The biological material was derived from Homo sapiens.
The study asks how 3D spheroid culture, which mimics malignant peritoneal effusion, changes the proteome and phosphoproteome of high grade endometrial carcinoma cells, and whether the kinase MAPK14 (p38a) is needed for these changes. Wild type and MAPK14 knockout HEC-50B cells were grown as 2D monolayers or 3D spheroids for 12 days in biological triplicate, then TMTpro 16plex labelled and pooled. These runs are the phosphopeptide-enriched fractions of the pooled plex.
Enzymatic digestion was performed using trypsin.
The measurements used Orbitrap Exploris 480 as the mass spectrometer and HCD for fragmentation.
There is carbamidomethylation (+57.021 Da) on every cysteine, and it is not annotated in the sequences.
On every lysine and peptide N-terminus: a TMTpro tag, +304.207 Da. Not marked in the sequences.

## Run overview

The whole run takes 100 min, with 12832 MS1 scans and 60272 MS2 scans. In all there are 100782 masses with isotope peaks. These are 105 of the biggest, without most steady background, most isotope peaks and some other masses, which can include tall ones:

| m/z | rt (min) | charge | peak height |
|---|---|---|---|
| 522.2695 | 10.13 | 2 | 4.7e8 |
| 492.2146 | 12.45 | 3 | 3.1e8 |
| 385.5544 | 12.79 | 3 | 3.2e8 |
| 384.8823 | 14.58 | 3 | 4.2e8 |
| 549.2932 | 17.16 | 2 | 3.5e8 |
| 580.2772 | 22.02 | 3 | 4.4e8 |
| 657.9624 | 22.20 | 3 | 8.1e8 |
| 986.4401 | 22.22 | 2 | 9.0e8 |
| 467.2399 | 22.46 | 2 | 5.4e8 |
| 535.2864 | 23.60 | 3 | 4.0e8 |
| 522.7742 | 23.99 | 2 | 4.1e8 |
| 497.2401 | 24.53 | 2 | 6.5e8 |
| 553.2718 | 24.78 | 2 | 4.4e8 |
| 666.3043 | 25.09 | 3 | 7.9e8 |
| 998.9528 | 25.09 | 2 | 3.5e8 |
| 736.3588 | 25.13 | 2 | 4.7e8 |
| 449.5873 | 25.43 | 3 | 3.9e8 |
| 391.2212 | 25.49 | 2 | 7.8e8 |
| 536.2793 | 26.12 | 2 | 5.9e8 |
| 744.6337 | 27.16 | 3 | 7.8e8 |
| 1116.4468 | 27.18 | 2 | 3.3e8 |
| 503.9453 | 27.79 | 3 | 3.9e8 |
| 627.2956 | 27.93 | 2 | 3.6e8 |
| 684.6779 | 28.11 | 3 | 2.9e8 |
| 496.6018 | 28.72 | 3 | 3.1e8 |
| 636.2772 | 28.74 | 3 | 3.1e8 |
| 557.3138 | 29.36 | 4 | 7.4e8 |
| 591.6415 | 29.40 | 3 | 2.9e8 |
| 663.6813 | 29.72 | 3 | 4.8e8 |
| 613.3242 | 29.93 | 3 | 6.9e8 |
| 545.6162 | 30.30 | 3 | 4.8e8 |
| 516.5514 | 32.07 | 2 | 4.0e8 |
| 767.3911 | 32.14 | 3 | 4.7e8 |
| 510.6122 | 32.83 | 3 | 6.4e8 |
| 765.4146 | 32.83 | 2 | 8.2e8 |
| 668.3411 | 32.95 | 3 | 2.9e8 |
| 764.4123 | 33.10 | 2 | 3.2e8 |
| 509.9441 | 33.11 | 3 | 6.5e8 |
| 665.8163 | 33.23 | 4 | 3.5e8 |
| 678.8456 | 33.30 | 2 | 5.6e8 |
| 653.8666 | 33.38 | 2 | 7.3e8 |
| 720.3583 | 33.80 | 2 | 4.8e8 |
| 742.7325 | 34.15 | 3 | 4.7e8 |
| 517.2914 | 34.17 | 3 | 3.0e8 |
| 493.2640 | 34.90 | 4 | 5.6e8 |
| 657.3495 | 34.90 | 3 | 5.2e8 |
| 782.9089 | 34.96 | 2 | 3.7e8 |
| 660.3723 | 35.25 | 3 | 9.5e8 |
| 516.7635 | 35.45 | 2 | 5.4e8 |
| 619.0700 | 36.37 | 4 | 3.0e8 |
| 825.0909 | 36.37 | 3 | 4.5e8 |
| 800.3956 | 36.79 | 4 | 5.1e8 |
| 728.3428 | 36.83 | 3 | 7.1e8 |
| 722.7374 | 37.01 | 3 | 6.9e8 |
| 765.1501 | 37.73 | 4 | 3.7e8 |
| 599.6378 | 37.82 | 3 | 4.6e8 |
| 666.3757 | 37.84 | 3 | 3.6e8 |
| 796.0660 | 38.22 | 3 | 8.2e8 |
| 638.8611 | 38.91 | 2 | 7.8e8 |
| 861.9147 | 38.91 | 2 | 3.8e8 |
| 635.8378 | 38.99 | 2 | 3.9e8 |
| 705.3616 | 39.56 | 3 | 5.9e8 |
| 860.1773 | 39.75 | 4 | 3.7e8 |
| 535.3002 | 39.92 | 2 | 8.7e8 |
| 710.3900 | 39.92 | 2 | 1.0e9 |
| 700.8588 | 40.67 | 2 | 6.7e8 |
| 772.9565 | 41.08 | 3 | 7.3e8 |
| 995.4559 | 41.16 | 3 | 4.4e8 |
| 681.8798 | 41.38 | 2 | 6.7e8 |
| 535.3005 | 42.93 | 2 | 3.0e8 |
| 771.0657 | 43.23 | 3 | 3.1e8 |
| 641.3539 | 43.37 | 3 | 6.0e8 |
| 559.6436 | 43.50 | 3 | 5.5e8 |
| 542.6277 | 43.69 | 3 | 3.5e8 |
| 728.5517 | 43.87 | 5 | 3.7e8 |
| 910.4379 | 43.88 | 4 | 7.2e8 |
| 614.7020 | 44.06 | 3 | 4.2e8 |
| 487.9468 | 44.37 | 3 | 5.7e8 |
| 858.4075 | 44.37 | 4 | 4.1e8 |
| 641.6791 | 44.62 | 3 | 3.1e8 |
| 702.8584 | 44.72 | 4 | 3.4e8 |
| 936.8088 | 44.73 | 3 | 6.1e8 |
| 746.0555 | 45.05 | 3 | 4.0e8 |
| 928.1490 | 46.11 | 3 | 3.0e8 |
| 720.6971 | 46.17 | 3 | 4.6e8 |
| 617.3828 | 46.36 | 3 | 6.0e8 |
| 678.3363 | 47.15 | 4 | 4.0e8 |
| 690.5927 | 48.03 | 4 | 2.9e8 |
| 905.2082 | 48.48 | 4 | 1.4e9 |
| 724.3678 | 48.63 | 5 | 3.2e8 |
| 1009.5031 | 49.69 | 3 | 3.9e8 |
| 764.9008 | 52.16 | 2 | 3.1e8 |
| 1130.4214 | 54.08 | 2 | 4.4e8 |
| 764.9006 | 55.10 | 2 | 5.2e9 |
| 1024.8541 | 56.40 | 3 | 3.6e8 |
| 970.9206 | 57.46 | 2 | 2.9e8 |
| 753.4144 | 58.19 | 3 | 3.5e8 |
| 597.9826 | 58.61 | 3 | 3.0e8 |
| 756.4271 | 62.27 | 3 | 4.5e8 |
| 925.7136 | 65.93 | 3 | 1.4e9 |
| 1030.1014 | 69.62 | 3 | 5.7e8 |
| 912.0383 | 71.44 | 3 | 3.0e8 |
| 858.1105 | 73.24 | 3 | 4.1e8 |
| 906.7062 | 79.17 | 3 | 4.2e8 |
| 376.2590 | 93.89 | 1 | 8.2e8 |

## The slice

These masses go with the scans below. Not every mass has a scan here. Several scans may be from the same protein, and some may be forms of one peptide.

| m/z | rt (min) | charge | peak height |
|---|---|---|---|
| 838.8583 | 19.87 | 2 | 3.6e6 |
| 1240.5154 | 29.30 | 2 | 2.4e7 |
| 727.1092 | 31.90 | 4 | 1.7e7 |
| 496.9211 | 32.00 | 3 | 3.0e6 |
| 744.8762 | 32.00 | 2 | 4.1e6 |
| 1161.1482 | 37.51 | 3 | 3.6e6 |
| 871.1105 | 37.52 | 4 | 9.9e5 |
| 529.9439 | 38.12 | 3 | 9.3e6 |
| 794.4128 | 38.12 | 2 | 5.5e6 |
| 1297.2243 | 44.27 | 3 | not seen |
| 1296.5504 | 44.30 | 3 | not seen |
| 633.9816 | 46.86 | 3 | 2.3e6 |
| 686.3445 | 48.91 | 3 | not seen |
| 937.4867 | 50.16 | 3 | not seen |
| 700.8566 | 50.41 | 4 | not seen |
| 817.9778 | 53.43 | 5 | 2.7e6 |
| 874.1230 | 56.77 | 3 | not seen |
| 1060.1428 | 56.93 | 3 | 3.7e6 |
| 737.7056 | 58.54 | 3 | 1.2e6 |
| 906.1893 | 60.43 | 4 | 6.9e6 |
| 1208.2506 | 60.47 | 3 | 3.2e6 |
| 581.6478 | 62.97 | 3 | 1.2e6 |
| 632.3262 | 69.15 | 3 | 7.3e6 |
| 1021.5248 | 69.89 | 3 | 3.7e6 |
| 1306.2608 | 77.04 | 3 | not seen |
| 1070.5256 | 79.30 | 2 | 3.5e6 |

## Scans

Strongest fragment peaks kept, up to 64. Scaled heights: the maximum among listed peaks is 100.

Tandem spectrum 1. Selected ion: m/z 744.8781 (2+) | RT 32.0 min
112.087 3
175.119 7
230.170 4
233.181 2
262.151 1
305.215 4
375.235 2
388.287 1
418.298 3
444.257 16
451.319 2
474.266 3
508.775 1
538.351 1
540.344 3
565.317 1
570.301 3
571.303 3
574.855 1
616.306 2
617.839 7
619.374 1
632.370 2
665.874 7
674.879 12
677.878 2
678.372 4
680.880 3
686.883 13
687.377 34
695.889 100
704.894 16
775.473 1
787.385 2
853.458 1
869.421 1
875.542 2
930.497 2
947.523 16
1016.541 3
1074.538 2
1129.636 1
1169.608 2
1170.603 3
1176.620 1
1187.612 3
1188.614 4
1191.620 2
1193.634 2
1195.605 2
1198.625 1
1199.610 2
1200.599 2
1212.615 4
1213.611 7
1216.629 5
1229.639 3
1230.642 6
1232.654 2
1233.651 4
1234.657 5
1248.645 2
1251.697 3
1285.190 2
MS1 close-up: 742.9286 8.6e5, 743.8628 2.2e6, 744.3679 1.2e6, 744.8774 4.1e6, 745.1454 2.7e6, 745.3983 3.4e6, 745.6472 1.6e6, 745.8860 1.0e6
ID: LSNRGDS[Phospho]LSR [0.99]
Source protein: Cdc42-interacting protein 4 (TRIP10, Q15642)
Peak assignments: 175.119 -> y1+, 262.151 -> y2+, 375.235 -> y3+, 418.298 -> b1+, 619.374 -> b3+, 775.473 -> b4+, 947.523 -> b6+, 474.266 -> b6++, 444.257 -> y4-H3PO4+, 616.306 -> y6-H3PO4+, 930.497 -> b6-NH3+, 1016.541 -> b7-H3PO4+, 508.775 -> b7-H3PO4++, 1129.636 -> b8-H3PO4+, 565.317 -> b8-H3PO4++, 695.889 -> p-H3PO4++, 112.087 -> imm(R-NH3), 305.215 -> cleaved tag

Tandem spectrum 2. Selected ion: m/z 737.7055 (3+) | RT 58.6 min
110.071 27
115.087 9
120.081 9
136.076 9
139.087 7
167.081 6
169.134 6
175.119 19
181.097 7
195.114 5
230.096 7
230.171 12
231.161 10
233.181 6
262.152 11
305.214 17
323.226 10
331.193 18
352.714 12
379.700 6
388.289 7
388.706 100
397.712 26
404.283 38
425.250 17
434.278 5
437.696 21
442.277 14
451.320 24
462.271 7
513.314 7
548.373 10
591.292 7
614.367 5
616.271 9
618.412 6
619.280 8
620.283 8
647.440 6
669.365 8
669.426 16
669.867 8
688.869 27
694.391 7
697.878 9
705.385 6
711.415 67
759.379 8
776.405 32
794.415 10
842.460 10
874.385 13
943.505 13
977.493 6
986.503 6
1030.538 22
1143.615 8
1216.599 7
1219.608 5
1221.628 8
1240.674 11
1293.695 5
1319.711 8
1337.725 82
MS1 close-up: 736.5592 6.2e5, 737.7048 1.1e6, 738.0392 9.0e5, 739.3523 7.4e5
ID: RMS[Phospho]DPPLSTMPTAPGLR [0.99]
Source protein: SH3 domain-binding protein 2 (SH3BP2, P78314)
Peak assignments: 175.119 -> y1+, 442.277 -> y4+, 513.314 -> y5+, 614.367 -> y6+, 711.415 -> y7+, 842.460 -> y8+, 943.505 -> y9+, 1030.538 -> y10+, 1143.615 -> y11+, 1240.674 -> y12+, 1337.725 -> y13+, 669.365 -> y13++, 231.161 -> b1++, 874.385 -> b4+, 437.696 -> b4++, 591.292 -> b7++, 425.250 -> y4-NH3+, 694.391 -> y7-NH3+, 1319.711 -> y13-H2O+, 331.193 -> b3-H3PO4++, 776.405 -> b4-H3PO4+, 388.706 -> b4-H3PO4++, 195.114 -> PP internal, 305.214 -> cleaved tag, 669.867 -> y13++ isotope

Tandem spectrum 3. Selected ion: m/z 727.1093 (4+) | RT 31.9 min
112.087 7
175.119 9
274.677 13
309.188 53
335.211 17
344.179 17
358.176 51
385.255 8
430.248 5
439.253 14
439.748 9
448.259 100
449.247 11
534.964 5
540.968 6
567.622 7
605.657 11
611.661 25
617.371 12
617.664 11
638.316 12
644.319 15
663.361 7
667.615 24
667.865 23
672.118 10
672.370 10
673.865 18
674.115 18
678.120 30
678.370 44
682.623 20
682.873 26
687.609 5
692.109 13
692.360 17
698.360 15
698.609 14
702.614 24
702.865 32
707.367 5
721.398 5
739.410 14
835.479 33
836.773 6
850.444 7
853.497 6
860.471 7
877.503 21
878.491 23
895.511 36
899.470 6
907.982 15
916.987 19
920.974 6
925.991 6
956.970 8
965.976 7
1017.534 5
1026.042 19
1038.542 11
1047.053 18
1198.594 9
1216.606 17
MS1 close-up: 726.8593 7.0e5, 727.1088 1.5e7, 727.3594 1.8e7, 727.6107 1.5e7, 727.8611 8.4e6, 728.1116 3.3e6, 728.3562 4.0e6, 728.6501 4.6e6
ID: SRS[Phospho]PITTNHRPS[Phospho]PDPEQRPLR [0.65]; else SRS[Phospho]PITT[Phospho]NHRPSPDPEQRPLR [0.10]; else SRS[Phospho]PIT[Phospho]TNHRPSPDPEQRPLR [0.10]
These differ only in where the modification sits.
Source protein: Transcription factor ETV6 (ETV6, P41212)
Peak assignments, taking the likeliest candidate: 175.119 -> y1+, 385.255 -> y3+, 335.211 -> y5++, 895.511 -> y7+, 448.259 -> y7++, 274.677 -> b2++, 358.176 -> b3++, 877.503 -> y7-H2O+, 878.491 -> y7-NH3+, 439.253 -> y7-H2O++, 439.748 -> y7-NH3++, 1047.053 -> y18-H3PO4++, 617.371 -> b3-H3PO4+, 309.188 -> b3-H3PO4++, 956.970 -> b14-H3PO4++, 702.614 -> p-H3PO4++++, 721.398 -> PEQRPL internal, 112.087 -> imm(R-NH3), 702.865 -> p-H3PO4++++ isotope

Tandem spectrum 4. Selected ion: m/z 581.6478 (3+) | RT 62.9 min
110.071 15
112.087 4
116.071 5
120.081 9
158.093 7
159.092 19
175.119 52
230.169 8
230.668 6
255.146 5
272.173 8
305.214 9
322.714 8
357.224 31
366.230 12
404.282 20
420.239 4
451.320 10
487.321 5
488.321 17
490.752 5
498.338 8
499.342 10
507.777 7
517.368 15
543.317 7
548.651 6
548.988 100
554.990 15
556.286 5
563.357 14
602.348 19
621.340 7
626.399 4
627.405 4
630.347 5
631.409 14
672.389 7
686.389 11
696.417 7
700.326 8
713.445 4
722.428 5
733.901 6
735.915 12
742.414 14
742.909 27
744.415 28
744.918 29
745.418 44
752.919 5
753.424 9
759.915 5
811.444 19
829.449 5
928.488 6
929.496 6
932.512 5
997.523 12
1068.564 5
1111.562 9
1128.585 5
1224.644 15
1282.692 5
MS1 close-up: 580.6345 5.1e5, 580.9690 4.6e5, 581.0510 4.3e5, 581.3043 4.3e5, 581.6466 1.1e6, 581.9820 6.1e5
ID: VLNWDS[Phospho]RTLVR [0.98]
Source protein: Ras-related protein Rab-32 (RAB32, Q13637)
Peak assignments: 175.119 -> y1+, 488.321 -> y4+, 322.714 -> y5++, 404.282 -> b1+, 517.368 -> b2+, 631.409 -> b3+, 932.512 -> b5+, 158.093 -> y1-NH3+, 713.445 -> y6-H3PO4+, 357.224 -> y6-H3PO4++, 507.777 -> y8-H3PO4++, 1128.585 -> y9-H3PO4+, 621.340 -> y10-H3PO4++, 686.389 -> b9-H3PO4++, 735.915 -> b10-H3PO4++, 548.988 -> p-H3PO4+++, 112.087 -> imm(R-NH3), 159.092 -> imm(W), 305.214 -> cleaved tag

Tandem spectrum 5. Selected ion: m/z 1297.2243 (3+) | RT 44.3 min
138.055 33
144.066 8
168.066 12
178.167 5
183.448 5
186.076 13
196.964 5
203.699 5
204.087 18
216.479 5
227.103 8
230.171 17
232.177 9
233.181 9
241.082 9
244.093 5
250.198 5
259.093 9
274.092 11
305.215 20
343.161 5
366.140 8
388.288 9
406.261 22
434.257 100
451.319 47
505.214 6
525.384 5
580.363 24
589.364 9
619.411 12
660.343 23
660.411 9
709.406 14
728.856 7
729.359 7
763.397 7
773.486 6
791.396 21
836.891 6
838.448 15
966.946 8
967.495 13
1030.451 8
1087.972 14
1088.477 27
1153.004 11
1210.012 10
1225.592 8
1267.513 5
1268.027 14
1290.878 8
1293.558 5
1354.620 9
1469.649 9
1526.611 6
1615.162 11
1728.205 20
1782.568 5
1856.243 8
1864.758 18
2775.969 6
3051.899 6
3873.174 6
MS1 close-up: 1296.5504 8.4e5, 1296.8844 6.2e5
ID: EPEMPGPREESEEEEDEDDEEEEEEEK at M+2 [0.99]
Source protein: Protein DEK (DEK, P35659)
Peak assignments: 451.319 -> y1+, 580.363 -> y2+, 709.406 -> y3+, 838.448 -> y4+, 967.495 -> y5+, 1354.620 -> y8+, 1469.649 -> y9+, 434.257 -> b1+, 791.396 -> b4+, 728.856 -> b10++, 836.891 -> b12++, 1030.451 -> b15++, 1087.972 -> b16++, 1210.012 -> b18++, 1267.513 -> b19++, 406.261 -> a1+, 763.397 -> a4+, 1290.878 -> p-NH3+++, 227.103 -> PE internal, 241.082 -> EE-H2O internal, 259.093 -> EE internal, 305.215 -> cleaved tag, 729.359 -> b10++ isotope, 1088.477 -> b16++ isotope

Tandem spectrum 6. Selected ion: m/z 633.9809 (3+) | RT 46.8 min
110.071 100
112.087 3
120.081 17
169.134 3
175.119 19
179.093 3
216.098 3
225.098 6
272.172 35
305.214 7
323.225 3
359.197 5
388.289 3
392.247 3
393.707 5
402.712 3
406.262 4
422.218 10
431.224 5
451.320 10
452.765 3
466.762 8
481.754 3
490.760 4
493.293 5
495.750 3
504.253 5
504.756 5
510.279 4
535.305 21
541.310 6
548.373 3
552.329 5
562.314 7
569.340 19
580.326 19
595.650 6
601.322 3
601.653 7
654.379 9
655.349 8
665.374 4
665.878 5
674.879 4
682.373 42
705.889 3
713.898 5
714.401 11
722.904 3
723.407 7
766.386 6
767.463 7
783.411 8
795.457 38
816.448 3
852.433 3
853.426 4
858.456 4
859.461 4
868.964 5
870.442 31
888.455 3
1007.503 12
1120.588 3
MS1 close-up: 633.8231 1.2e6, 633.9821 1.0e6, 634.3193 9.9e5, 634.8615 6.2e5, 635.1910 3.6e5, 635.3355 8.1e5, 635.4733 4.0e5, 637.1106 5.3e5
ID: TEFLHSQNS[Phospho]LSPR [0.55]; else TEFLHSQNSLS[Phospho]PR [0.40]
These differ only in where the modification sits.
Source protein: Signal-induced proliferation-associated protein 1 (SIPA1, Q96FS4)
Peak assignments, taking the likeliest candidate: 175.119 -> y1+, 272.172 -> y2+, 406.262 -> b1+, 535.305 -> b2+, 682.373 -> b3+, 795.457 -> b4+, 466.762 -> b5++, 510.279 -> b6++, 541.310 -> y5-H3PO4+, 655.349 -> y6-H3PO4+, 783.411 -> y7-H3PO4+, 870.442 -> y8-H3PO4+, 1007.503 -> y9-H3PO4+, 504.253 -> y9-H3PO4++, 1120.588 -> y10-H3PO4+, 654.379 -> a3+, 767.463 -> a4+, 601.322 -> p-H3PO4+++, 216.098 -> SQ internal, 225.098 -> HS internal, 110.071 -> imm(H), 112.087 -> imm(R-NH3), 120.081 -> imm(F), 305.214 -> cleaved tag, 504.756 -> y9-H3PO4++ isotope

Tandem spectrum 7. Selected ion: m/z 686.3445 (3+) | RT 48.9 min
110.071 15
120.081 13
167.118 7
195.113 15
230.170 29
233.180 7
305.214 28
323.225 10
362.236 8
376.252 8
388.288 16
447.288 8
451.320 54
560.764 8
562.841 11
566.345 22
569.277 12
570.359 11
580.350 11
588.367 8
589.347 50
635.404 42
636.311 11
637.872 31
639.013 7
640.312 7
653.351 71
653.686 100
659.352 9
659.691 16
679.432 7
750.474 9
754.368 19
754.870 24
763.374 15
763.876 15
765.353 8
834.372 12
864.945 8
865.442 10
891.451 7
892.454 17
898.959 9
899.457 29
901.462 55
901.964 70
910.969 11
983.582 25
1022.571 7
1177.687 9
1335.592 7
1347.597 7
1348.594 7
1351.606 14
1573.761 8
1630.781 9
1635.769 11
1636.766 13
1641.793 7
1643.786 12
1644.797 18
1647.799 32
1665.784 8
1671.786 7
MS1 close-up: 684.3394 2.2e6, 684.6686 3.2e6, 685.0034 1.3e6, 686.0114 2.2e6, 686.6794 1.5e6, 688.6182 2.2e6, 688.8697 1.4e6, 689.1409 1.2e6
ID: GCNES[Phospho]FRAAIDK at M+1 [0.99]
Source protein: Partitioning defective 3 homolog (PARD3, Q8TEW0) (or a close relative)
Peak assignments: 451.320 -> y1+, 566.345 -> y2+, 679.432 -> y3+, 750.474 -> y4+, 562.841 -> y7++, 362.236 -> b1+, 636.311 -> b3+, 765.353 -> b4+, 834.372 -> b5-H3PO4+, 569.277 -> b7-H3PO4++, 640.312 -> b9-H3PO4++, 754.368 -> b11-H3PO4++, 653.351 -> p-H3PO4+++, 120.081 -> imm(F), 305.214 -> cleaved tag, 653.686 -> p-H3PO4+++ isotope, 754.870 -> b11-H3PO4++ isotope

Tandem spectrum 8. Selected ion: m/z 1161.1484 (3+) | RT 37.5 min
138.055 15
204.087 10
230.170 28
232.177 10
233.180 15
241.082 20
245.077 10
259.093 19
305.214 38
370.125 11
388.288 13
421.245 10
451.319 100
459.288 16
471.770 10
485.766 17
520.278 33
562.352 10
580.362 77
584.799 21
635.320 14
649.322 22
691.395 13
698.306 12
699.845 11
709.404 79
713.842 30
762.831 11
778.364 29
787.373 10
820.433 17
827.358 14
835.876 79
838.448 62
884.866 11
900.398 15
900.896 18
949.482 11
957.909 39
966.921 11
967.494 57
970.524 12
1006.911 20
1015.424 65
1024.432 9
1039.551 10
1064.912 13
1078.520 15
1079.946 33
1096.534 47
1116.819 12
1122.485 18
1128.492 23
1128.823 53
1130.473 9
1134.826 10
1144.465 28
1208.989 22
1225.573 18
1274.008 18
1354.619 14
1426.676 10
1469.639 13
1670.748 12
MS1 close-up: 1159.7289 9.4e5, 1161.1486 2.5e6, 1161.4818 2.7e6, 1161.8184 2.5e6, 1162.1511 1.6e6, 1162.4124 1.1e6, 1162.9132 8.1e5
ID: PGPREES[Phospho]EEEEDEDDEEEEEEEK [0.99]
Source protein: Protein DEK (DEK, P35659)
Peak assignments: 451.319 -> y1+, 580.362 -> y2+, 709.404 -> y3+, 838.448 -> y4+, 967.494 -> y5+, 1096.534 -> y6+, 1225.573 -> y7+, 1354.619 -> y8+, 1469.639 -> y9+, 459.288 -> b2+, 421.245 -> b5++, 970.524 -> b6+, 485.766 -> b6++, 698.306 -> b9++, 762.831 -> b10++, 827.358 -> b11++, 884.866 -> b12++, 562.352 -> y2-H2O+, 691.395 -> y3-H2O+, 820.433 -> y4-H2O+, 949.482 -> y5-H2O+, 1078.520 -> y6-H2O+, 1039.551 -> b7-H3PO4+, 520.278 -> b7-H3PO4++, 584.799 -> b8-H3PO4++, 649.322 -> b9-H3PO4++, 1426.676 -> b10-H3PO4+, 713.842 -> b10-H3PO4++, 778.364 -> b11-H3PO4++, 1670.748 -> b12-H3PO4+, 835.876 -> b12-H3PO4++, 900.398 -> b13-H3PO4++, 957.909 -> b14-H3PO4++, 1015.424 -> b15-H3PO4++, 1079.946 -> b16-H3PO4++, 1144.465 -> b17-H3PO4++, 1208.989 -> b18-H3PO4++, 1128.492 -> p-H3PO4+++, 241.082 -> EE-H2O internal, 245.077 -> ED internal, 259.093 -> EE internal, 305.214 -> cleaved tag, 900.896 -> b13-H3PO4++ isotope, 1128.823 -> p-H3PO4+++ isotope

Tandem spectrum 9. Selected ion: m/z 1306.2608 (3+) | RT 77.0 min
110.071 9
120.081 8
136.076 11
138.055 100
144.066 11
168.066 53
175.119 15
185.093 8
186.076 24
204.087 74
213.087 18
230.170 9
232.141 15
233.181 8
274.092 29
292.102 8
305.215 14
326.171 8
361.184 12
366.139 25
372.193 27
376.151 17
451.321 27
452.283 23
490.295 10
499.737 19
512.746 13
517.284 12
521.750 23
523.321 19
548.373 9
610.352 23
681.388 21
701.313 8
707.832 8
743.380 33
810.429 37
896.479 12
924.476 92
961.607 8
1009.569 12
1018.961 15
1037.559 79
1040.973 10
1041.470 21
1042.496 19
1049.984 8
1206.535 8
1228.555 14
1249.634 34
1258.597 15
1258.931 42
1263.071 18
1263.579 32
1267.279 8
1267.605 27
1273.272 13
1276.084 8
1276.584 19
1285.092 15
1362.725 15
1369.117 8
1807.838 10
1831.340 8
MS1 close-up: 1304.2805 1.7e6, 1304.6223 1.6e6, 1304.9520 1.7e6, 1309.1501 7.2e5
ID: FASAENIPDLPYDYSSSLESVADETS[Phospho]PEREGR at M+1 [0.90]; else FASAENIPDLPYDYSSSLESVADET[Phospho]SPEREGR at M+1 [0.10]
These differ only in where the modification sits.
Source protein: Biotin--protein ligase (HLCS, P50747)
Peak assignments, taking the likeliest candidate: 175.119 -> y1+, 232.141 -> y2+, 361.184 -> y3+, 517.284 -> y4+, 743.380 -> y6+, 372.193 -> y6++, 452.283 -> b1+, 523.321 -> b2+, 610.352 -> b3+, 681.388 -> b4+, 810.429 -> b5+, 924.476 -> b6+, 1037.559 -> b7+, 1249.634 -> b9+, 1362.725 -> b10+, 1042.496 -> y9-H3PO4+, 521.750 -> y9-H3PO4++, 1228.555 -> y11-H3PO4+, 707.832 -> y13-H3PO4++, 1040.973 -> y19-H3PO4++, 1285.092 -> y23-H3PO4++, 896.479 -> a6+, 1009.569 -> a7+, 1273.272 -> p-H3PO4+++, 185.093 -> PD-CO internal, 213.087 -> PD internal, 326.171 -> IPD internal, 376.151 -> PYD internal, 701.313 -> PDLPYD internal, 120.081 -> imm(F), 136.076 -> imm(Y), 305.215 -> cleaved tag, 1041.470 -> y19-H3PO4++ isotope

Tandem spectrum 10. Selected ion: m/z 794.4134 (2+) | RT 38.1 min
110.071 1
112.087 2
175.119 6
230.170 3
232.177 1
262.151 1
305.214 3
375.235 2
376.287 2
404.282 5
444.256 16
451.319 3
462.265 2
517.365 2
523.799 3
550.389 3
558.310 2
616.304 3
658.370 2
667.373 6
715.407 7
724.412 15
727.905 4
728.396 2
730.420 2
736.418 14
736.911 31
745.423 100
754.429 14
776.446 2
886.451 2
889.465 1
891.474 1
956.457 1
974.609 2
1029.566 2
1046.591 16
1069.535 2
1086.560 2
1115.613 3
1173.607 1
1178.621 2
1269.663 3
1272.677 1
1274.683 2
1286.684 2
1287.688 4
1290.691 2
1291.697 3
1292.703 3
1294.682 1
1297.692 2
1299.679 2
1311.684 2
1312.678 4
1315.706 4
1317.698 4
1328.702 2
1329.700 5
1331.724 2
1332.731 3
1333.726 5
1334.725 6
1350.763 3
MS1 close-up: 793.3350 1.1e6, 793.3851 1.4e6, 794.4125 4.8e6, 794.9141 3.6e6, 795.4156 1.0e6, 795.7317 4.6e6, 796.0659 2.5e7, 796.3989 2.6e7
Compared with scan 1, this peptide measures about 99.07 Da heavier. The peaks in common include that scan's y1+, y2+ and y3+. Moved by the same mass, divided by the ion's charge: that scan's b1+ to 517.365 (b2+ here), b6+ to 1046.591 (b7+ here), b6++ to 523.799 (b7++ here).
ID: VLSNRGDS[Phospho]LSR [0.99]
Source protein: Cdc42-interacting protein 4 (TRIP10, Q15642)
Peak assignments: 175.119 -> y1+, 262.151 -> y2+, 375.235 -> y3+, 404.282 -> b1+, 517.365 -> b2+, 1046.591 -> b7+, 523.799 -> b7++, 444.256 -> y4-H3PO4+, 616.304 -> y6-H3PO4+, 886.451 -> y8-H3PO4+, 1086.560 -> y10-H3PO4+, 1029.566 -> b7-NH3+, 1115.613 -> b8-H3PO4+, 558.310 -> b8-H3PO4++, 658.370 -> b10-H3PO4++, 376.287 -> a1+, 745.423 -> p-H3PO4++, 112.087 -> imm(R-NH3), 305.214 -> cleaved tag

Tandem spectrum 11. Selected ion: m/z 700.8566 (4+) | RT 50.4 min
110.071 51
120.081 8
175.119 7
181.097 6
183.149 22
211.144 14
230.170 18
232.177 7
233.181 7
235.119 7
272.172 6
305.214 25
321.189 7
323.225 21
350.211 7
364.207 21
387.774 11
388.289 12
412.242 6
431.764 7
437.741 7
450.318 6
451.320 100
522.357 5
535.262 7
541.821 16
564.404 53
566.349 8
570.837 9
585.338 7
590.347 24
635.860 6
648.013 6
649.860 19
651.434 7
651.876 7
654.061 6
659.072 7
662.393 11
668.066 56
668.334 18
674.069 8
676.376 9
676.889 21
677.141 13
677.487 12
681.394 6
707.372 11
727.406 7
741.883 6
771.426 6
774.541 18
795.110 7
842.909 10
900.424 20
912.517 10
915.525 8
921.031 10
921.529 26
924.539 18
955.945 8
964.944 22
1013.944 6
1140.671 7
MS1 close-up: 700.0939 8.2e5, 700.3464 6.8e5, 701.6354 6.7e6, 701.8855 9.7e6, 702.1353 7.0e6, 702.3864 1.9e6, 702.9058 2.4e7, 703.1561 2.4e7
ID: KESESEDS[Phospho]SDDEPLIK [0.85]; else KESESEDSS[Phospho]DDEPLIK [0.15]
These differ only in where the modification sits.
Source protein: Protein DEK (DEK, P35659)
Peak assignments, taking the likeliest candidate: 451.320 -> y1+, 564.404 -> y2+, 677.487 -> y3+, 774.541 -> y4+, 387.774 -> y4++, 541.821 -> b4++, 585.338 -> b5++, 649.860 -> b6++, 707.372 -> b7++, 1013.944 -> b12++, 741.883 -> b8-H3PO4++, 842.909 -> b10-H3PO4++, 900.424 -> b11-H3PO4++, 964.944 -> b12-H3PO4++, 305.214 -> cleaved tag

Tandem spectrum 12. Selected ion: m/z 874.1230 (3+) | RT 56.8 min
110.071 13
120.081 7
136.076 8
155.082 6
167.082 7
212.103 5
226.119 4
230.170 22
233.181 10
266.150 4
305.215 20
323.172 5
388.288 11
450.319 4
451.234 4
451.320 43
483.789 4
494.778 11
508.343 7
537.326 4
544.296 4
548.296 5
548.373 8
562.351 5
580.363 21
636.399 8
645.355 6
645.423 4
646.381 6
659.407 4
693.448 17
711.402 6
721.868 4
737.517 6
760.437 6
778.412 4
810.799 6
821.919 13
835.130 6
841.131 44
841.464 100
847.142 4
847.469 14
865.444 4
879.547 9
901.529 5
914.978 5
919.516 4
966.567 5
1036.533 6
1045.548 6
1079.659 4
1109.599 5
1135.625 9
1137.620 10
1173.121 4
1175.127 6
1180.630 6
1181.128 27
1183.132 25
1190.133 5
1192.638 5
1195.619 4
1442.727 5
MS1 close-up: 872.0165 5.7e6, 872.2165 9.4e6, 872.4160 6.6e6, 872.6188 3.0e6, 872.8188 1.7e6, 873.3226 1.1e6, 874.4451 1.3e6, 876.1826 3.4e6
ID: no reliable match

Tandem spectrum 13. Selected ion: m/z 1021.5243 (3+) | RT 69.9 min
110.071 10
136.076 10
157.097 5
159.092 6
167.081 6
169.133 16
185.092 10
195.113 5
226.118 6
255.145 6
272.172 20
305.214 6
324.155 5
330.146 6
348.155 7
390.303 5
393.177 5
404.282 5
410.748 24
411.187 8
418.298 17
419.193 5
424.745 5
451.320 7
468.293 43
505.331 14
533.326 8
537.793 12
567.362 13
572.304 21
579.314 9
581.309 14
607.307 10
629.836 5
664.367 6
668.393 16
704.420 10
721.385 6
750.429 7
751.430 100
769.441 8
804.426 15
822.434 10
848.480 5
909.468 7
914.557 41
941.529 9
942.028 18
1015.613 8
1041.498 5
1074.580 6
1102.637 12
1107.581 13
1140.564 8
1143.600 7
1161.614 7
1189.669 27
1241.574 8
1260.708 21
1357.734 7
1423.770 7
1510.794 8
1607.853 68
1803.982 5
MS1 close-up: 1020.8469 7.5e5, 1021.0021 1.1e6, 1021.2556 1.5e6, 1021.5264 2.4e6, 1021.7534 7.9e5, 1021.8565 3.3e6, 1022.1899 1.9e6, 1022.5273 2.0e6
ID: ISYT[Phospho]PPESPVPSYASSTPLHVPVPR [0.99]
Source protein: Transcription factor ETV6 (ETV6, P41212)
Peak assignments: 272.172 -> y2+, 468.293 -> y4+, 567.362 -> y5+, 704.420 -> y6+, 914.557 -> y8+, 1015.613 -> y9+, 1102.637 -> y10+, 1189.669 -> y11+, 1260.708 -> y12+, 1423.770 -> y13+, 1510.794 -> y14+, 1607.853 -> y15+, 804.426 -> y15++, 1803.982 -> y17+, 1107.581 -> y21++, 418.298 -> b1+, 505.331 -> b2+, 668.393 -> b3+, 255.145 -> y2-NH3+, 751.430 -> b4-H3PO4+, 848.480 -> b5-H3PO4+, 1074.580 -> b7-H3PO4+, 1161.614 -> b8-H3PO4+, 1241.574 -> b8-H2O+, 1357.734 -> b10-H3PO4+, 390.303 -> a1+, 157.097 -> SP-CO internal, 167.081 -> SP-H2O internal, 185.092 -> SP internal, 195.113 -> PP internal, 324.155 -> PPE internal, 330.146 -> PSY-H2O internal, 348.155 -> PSY internal, 411.187 -> PPES internal, 419.193 -> PSYA internal, 607.307 -> PPESPV internal, 110.071 -> imm(H), 136.076 -> imm(Y), 305.214 -> cleaved tag

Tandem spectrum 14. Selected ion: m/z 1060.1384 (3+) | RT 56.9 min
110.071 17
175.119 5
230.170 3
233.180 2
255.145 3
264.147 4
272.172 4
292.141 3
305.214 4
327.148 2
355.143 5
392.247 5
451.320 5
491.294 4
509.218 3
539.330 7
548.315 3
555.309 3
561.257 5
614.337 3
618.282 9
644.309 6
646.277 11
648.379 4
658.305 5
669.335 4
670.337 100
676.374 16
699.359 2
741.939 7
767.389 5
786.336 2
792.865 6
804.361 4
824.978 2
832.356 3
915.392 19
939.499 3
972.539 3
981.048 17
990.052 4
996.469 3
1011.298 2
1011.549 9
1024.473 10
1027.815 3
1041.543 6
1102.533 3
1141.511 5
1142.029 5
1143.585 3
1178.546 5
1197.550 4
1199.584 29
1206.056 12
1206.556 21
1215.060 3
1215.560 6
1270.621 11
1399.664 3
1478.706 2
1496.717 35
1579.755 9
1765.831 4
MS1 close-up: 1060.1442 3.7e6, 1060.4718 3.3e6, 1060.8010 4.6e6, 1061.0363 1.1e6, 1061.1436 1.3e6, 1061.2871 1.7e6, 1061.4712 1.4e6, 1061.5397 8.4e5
ID: SYDPPCPGHWT[Phospho]PEAPGSGTTCPGLPR [0.99]
Source protein: Nucleolar protein 3 (NOL3, O60936)
Peak assignments: 175.119 -> y1+, 272.172 -> y2+, 539.330 -> y5+, 699.359 -> y6+, 1102.533 -> y11+, 1199.584 -> y12+, 1270.621 -> y13+, 1399.664 -> y14+, 1496.717 -> y15+, 392.247 -> b1+, 555.309 -> b2+, 670.337 -> b3+, 767.389 -> b4+, 1024.473 -> b6+, 1178.546 -> b8+, 658.305 -> b9++, 255.145 -> y2-NH3+, 1478.706 -> y15-H2O+, 1579.755 -> y16-H3PO4+, 1765.831 -> y17-H3PO4+, 1206.056 -> y23-H3PO4++, 792.865 -> b11-H3PO4++, 292.141 -> PGH internal, 355.143 -> PPC internal, 509.218 -> PPCPG internal, 646.277 -> PPCPGH internal, 110.071 -> imm(H), 305.214 -> cleaved tag, 1206.556 -> y23-H3PO4++ isotope

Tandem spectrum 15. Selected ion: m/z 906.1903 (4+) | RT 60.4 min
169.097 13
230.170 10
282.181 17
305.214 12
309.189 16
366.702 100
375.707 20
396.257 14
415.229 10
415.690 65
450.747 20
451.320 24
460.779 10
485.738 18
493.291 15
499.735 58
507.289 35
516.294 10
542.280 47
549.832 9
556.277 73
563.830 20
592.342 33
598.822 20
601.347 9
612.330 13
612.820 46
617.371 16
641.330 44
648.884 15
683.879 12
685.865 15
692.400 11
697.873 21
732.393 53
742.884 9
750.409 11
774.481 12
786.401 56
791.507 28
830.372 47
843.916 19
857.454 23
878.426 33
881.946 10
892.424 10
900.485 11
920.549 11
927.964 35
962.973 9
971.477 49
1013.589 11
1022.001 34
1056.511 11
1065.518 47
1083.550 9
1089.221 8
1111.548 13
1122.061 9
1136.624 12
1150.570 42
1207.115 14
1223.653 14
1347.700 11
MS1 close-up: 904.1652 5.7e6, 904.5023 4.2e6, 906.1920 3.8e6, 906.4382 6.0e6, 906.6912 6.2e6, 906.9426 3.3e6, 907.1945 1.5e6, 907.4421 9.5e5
ID: RS[Phospho]SDPALIGLSTSVS[Phospho]DSNFSSEEPSRK [0.45]; else RSS[Phospho]DPALIGLSTSVS[Phospho]DSNFSSEEPSRK [0.45]
These differ only in where the modification sits.
Source protein: Partitioning defective 3 homolog (PARD3, Q8TEW0)
Peak assignments, taking the likeliest candidate: 451.320 -> y1+, 791.507 -> y4+, 396.257 -> y4++, 920.549 -> y5+, 460.779 -> y5++, 1136.624 -> y7+, 1223.653 -> y8+, 612.330 -> y8++, 685.865 -> y9++, 742.884 -> y10++, 786.401 -> y11++, 843.916 -> y12++, 830.372 -> b4+, 415.690 -> b4++, 499.735 -> b6++, 1111.548 -> b7+, 556.277 -> b7++, 612.820 -> b8++, 641.330 -> b9++, 697.873 -> b10++, 774.481 -> y4-NH3+, 516.294 -> y6-H2O++, 878.426 -> y13-H3PO4++, 927.964 -> y14-H3PO4++, 971.477 -> y15-H3PO4++, 1022.001 -> y16-H3PO4++, 1065.518 -> y17-H3PO4++, 1122.061 -> y18-H3PO4++, 1150.570 -> y19-H3PO4++, 1207.115 -> y20-H3PO4++, 1347.700 -> y23-H3PO4++, 617.371 -> b3-H3PO4+, 309.189 -> b3-H3PO4++, 732.393 -> b4-H3PO4+, 366.702 -> b4-H3PO4++, 415.229 -> b5-H3PO4++, 900.485 -> b6-H3PO4+, 450.747 -> b6-H3PO4++, 507.289 -> b7-H3PO4++, 563.830 -> b8-H3PO4++, 592.342 -> b9-H3PO4++, 648.884 -> b10-H3PO4++, 692.400 -> b11-H3PO4++, 1083.550 -> a7+, 169.097 -> PA internal, 282.181 -> PAL internal, 305.214 -> cleaved tag

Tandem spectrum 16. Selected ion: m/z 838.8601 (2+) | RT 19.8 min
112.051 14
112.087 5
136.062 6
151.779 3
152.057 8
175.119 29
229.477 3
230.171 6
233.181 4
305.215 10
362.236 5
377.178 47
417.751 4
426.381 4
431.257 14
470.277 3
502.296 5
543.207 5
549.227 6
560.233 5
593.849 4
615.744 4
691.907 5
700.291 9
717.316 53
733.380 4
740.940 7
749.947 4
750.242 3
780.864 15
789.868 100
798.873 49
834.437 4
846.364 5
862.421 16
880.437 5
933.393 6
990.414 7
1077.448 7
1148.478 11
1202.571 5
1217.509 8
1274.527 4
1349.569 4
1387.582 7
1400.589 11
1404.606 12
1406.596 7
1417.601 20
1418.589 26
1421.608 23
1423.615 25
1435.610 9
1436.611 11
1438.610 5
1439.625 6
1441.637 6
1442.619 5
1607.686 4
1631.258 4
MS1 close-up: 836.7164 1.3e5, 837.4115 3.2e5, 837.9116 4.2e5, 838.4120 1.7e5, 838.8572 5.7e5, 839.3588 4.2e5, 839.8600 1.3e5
ID: GS[Phospho]ASGSEPAGDSDR [0.99]
Source protein: Biotin--protein ligase (HLCS, P50747)
Peak assignments: 175.119 -> y1+, 377.178 -> y3+, 549.227 -> y5+, 717.316 -> y7+, 846.364 -> y8+, 933.393 -> y9+, 990.414 -> y10+, 1077.448 -> y11+, 1148.478 -> y12+, 362.236 -> b1+, 1387.582 -> b12+, 700.291 -> y7-NH3+, 1217.509 -> y13-H3PO4+, 431.257 -> b2-H3PO4+, 502.296 -> b3-H3PO4+, 733.380 -> b6-H3PO4+, 862.421 -> b7-H3PO4+, 1202.571 -> b11-H3PO4+, 789.868 -> p-H3PO4++, 543.207 -> PAGDSD internal, 112.087 -> imm(R-NH3), 305.215 -> cleaved tag

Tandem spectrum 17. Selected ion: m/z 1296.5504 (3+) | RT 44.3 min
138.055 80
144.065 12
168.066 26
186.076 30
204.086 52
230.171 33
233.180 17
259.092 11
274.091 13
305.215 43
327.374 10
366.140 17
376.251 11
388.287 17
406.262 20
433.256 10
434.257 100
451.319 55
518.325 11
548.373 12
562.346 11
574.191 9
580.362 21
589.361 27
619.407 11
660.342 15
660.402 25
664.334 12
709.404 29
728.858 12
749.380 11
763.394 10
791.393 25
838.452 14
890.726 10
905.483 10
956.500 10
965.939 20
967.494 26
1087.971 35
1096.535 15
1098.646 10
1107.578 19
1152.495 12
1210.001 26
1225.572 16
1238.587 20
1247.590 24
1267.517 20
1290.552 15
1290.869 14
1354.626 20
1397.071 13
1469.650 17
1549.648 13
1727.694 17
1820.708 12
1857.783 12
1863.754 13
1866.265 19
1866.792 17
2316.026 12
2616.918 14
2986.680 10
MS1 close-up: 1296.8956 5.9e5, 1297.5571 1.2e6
Relative to scan 8, this peptide measures about 406.21 Da heavier. Recurring here: that scan's y2+, y3+, y4+, y5+, y6+, y7+, y8+ and y9+. Shifted by that mass, divided by the ion's charge: scan 8's b10++ to 965.939 (b14++ here), b12++ to 1087.971 (b16++ here).
ID: EPEMPGPREESEEEEDEDDEEEEEEEK [0.99]
Source protein: Protein DEK (DEK, P35659)
Peak assignments: 451.319 -> y1+, 580.362 -> y2+, 709.404 -> y3+, 838.452 -> y4+, 967.494 -> y5+, 1096.535 -> y6+, 1225.572 -> y7+, 1354.626 -> y8+, 1469.650 -> y9+, 1727.694 -> y26++, 434.257 -> b1+, 660.342 -> b3+, 791.393 -> b4+, 664.334 -> b9++, 728.858 -> b10++, 965.939 -> b14++, 1087.971 -> b16++, 1152.495 -> b17++, 1210.001 -> b18++, 1267.517 -> b19++, 562.346 -> y2-H2O+, 406.262 -> a1+, 763.394 -> a4+, 1290.552 -> p-H2O+++, 1290.869 -> p-NH3+++, 259.092 -> EE internal, 305.215 -> cleaved tag

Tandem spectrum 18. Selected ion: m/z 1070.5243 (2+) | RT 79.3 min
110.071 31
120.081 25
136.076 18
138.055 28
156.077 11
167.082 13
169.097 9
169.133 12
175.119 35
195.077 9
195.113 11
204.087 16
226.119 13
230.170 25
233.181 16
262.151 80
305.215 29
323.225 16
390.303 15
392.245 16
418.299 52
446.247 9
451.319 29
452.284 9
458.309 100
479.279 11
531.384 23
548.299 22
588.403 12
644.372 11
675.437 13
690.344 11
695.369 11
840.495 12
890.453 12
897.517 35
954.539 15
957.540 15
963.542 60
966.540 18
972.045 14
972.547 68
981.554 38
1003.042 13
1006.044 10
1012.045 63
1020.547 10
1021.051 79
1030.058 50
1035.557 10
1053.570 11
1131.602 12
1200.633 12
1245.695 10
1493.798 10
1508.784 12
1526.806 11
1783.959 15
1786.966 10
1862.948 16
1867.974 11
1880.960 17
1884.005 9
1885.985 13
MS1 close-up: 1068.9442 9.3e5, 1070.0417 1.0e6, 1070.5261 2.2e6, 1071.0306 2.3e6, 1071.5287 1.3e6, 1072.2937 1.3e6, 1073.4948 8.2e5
ID: LLGSS[Phospho]FSS[Phospho]GPVADGIIR [0.90]; else LLGSS[Phospho]FS[Phospho]SGPVADGIIR [0.05]
These differ only in where the modification sits.
Source protein: Protein sprouty homolog 2 (SPRY2, O43597)
Peak assignments, taking the likeliest candidate: 175.119 -> y1+, 458.309 -> y4+, 644.372 -> y6+, 840.495 -> y8+, 897.517 -> y9+, 418.299 -> b1+, 531.384 -> b2+, 588.403 -> b3+, 675.437 -> b4+, 966.540 -> y10-H3PO4+, 1053.570 -> y11-H3PO4+, 1200.633 -> y12-H3PO4+, 390.303 -> a1+, 120.081 -> imm(F), 305.215 -> cleaved tag

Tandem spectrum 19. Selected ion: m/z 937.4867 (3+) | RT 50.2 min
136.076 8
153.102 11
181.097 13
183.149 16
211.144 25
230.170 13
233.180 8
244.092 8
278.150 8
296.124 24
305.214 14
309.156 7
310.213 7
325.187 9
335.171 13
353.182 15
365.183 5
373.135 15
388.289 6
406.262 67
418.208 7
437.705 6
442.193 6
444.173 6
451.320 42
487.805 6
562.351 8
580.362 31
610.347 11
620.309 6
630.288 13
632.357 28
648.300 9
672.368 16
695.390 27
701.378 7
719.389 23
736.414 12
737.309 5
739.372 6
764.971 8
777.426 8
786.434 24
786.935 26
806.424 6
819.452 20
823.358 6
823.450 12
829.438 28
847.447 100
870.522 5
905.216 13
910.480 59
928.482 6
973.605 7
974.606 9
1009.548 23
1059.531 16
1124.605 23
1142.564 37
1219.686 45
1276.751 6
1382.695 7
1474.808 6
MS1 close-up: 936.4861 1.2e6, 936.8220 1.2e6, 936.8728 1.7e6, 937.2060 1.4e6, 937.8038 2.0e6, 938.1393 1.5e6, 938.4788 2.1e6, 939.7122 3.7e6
ID: not identified

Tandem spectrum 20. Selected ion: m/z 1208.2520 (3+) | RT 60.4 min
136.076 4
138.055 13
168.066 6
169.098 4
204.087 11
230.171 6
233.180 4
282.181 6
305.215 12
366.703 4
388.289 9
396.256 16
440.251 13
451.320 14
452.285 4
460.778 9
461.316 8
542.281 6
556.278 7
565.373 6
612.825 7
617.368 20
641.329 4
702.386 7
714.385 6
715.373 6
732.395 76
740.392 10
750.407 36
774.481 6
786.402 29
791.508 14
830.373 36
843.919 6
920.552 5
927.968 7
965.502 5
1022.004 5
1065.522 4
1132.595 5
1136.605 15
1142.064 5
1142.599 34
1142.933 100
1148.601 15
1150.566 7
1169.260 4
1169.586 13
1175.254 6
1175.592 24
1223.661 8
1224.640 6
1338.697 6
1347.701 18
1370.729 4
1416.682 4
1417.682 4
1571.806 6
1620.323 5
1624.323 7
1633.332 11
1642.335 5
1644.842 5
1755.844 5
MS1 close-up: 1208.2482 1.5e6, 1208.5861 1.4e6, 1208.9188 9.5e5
ID: RSS[Phospho]DPALIGLSTSVS[Phospho]DSNFSSEEPSRK at M+1 [0.40]; else RS[Phospho]SDPALIGLSTSVS[Phospho]DSNFSSEEPSRK at M+1 [0.40]; else RSS[Phospho]DPALIGLSTS[Phospho]VSDSNFSSEEPSRK at M+1 [0.05]; else RS[Phospho]SDPALIGLSTS[Phospho]VSDSNFSSEEPSRK at M+1 [0.05]
These differ only in where the modification sits.
Source protein: Partitioning defective 3 homolog (PARD3, Q8TEW0)
Peak assignments, taking the likeliest candidate: 451.320 -> y1+, 791.508 -> y4+, 396.256 -> y4++, 920.552 -> y5+, 460.778 -> y5++, 1223.661 -> y8+, 1370.729 -> y9+, 1571.806 -> y11+, 786.402 -> y11++, 843.919 -> y12++, 461.316 -> b1+, 830.373 -> b4+, 556.278 -> b7++, 1224.640 -> b8+, 612.825 -> b8++, 641.329 -> b9++, 774.481 -> y4-NH3+, 1755.844 -> y13-H3PO4+, 927.968 -> y14-H3PO4++, 1022.004 -> y16-H3PO4++, 1065.522 -> y17-H3PO4++, 1150.566 -> y19-H3PO4++, 1347.701 -> y23-H3PO4++, 617.368 -> b3-H3PO4+, 732.395 -> b4-H3PO4+, 366.703 -> b4-H3PO4++, 1175.254 -> p-H3PO4+++, 169.098 -> PA internal, 282.181 -> PAL internal, 452.285 -> PALIG internal, 565.373 -> PALIGL internal, 305.215 -> cleaved tag, 1175.592 -> p-H3PO4+++ isotope

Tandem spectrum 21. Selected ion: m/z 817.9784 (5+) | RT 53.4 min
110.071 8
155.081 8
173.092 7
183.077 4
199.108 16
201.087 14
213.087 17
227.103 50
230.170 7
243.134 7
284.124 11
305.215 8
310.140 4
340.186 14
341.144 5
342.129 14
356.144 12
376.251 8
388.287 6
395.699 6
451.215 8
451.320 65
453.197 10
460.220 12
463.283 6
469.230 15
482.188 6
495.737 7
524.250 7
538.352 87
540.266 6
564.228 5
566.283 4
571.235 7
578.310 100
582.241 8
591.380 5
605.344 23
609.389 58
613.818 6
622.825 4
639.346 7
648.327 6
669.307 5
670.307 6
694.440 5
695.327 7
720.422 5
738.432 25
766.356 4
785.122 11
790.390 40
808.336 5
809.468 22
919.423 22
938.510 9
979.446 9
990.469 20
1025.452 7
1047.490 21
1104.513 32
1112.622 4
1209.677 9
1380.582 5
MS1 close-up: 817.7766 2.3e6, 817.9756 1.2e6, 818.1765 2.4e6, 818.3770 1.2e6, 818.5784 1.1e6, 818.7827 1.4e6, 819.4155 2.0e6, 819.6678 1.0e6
ID: ASDPDEAGGPEGSEAVQSGT[Phospho]PEEPEPELEAEASK at M+1 [0.40]; else ASDPDEAGGPEGS[Phospho]EAVQSGTPEEPEPELEAEASK at M+1 [0.30]; else ASDPDEAGGPEGSEAVQS[Phospho]GTPEEPEPELEAEASK at M+1 [0.20]
These differ only in where the modification sits.
Source protein: Nucleolar protein 3 (NOL3, O60936)
Peak assignments, taking the likeliest candidate: 451.320 -> y1+, 538.352 -> y2+, 609.389 -> y3+, 738.432 -> y4+, 809.468 -> y5+, 938.510 -> y6+, 639.346 -> y9++, 376.251 -> b1+, 463.283 -> b2+, 578.310 -> b3+, 790.390 -> b5+, 919.423 -> b6+, 990.469 -> b7+, 1047.490 -> b8+, 1104.513 -> b9+, 591.380 -> y3-H2O+, 720.422 -> y4-H2O+, 155.081 -> GP internal, 173.092 -> EA-CO internal, 183.077 -> EA-H2O internal, 199.108 -> PE-CO internal, 201.087 -> EA internal, 213.087 -> DP internal, 227.103 -> PE internal, 243.134 -> EL internal, 284.124 -> GPE internal, 340.186 -> PEL internal, 341.144 -> GGPE internal, 342.129 -> PDE internal, 356.144 -> PEE internal, 453.197 -> PEEP internal, 469.230 -> EPEL internal, 540.266 -> PELEA internal, 566.283 -> PEPEL internal, 571.235 -> PEGSEA internal, 582.241 -> PEEPE internal, 669.307 -> PELEAE internal, 695.327 -> PEPELE internal, 305.215 -> cleaved tag, 670.307 -> PELEAE internal isotope

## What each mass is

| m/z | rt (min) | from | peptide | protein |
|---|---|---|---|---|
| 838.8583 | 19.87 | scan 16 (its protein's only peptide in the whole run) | GS[Phospho]ASGSEPAGDSDR | HLCS (rests on one peptide) |
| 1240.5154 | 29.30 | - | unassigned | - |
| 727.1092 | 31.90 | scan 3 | SRS[Phospho]PITTNHRPS[Phospho]PDPEQRPLR (site uncertain) | ETV6 |
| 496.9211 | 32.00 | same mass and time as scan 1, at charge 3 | LSNRGDS[Phospho]LSR | TRIP10 |
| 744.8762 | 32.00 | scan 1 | LSNRGDS[Phospho]LSR | TRIP10 |
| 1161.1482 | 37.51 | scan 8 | PGPREES[Phospho]EEEEDEDDEEEEEEEK | DEK |
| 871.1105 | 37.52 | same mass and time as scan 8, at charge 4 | PGPREES[Phospho]EEEEDEDDEEEEEEEK | DEK |
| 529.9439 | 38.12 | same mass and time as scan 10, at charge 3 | VLSNRGDS[Phospho]LSR | TRIP10 |
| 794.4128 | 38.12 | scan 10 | VLSNRGDS[Phospho]LSR | TRIP10 |
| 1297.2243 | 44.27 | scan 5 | EPEMPGPREESEEEEDEDDEEEEEEEK at M+2 | DEK |
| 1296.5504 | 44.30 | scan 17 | EPEMPGPREESEEEEDEDDEEEEEEEK | DEK |
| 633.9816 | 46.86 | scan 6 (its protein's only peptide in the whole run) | TEFLHSQNS[Phospho]LSPR (site uncertain) | SIPA1 (rests on one peptide) |
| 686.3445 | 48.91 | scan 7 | GCNES[Phospho]FRAAIDK at M+1 | PARD3 (or a close relative) |
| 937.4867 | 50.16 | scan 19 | unassigned | - |
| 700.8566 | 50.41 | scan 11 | KESESEDS[Phospho]SDDEPLIK (site uncertain) | DEK |
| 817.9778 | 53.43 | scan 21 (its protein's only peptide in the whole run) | ASDPDEAGGPEGSEAVQSGT[Phospho]PEEPEPELEAEASK at M+1 (site uncertain) | NOL3 (rests on one peptide) |
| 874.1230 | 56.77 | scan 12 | unassigned | - |
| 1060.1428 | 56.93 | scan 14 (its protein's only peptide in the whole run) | SYDPPCPGHWT[Phospho]PEAPGSGTTCPGLPR | NOL3 (rests on one peptide) |
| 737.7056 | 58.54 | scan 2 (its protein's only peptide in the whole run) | RMS[Phospho]DPPLSTMPTAPGLR | SH3BP2 (rests on one peptide) |
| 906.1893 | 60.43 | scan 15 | RS[Phospho]SDPALIGLSTSVS[Phospho]DSNFSSEEPSRK (site uncertain) | PARD3 |
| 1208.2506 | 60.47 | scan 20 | RSS[Phospho]DPALIGLSTSVS[Phospho]DSNFSSEEPSRK at M+1 (site uncertain) | PARD3 |
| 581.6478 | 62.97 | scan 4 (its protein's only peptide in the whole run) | VLNWDS[Phospho]RTLVR | RAB32 (rests on one peptide) |
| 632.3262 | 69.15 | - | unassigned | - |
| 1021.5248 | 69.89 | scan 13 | ISYT[Phospho]PPESPVPSYASSTPLHVPVPR | ETV6 |
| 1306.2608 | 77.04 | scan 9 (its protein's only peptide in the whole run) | FASAENIPDLPYDYSSSLESVADETS[Phospho]PEREGR at M+1 (site uncertain) | HLCS (rests on one peptide) |
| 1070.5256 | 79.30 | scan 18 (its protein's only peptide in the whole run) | LLGSS[Phospho]FSS[Phospho]GPVADGIIR (site uncertain) | SPRY2 (rests on one peptide) |

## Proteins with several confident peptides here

- Scans 1 and 10: 2 peptides of Cdc42-interacting protein 4 (TRIP10, Q15642). These scans cover residues 475-485 of its 601 residues.
- Scans 3 and 13: 2 peptides of Transcription factor ETV6 (ETV6, P41212). These scans cover residues 15-39 and 182-202 of its 452 residues.
- Scans 5, 8, 11 and 17: 3 peptides of Protein DEK (DEK, P35659). These scans cover residues 22-48 and 299-314 of its 375 residues.
- Scans 7, 15 and 20: 2 peptides of Partitioning defective 3 homolog (PARD3, Q8TEW0). These scans cover residues 142-168 and 920-931 of its 1356 residues. 1 of the peptides could also come from a close relative.
- Scans 9 and 16: 2 peptides of Biotin--protein ligase (HLCS, P50747). These scans cover residues 78-91 and 122-153 of its 726 residues.
- Scans 14 and 21: 2 peptides of Nucleolar protein 3 (NOL3, O60936). These scans cover residues 104-163 of its 208 residues.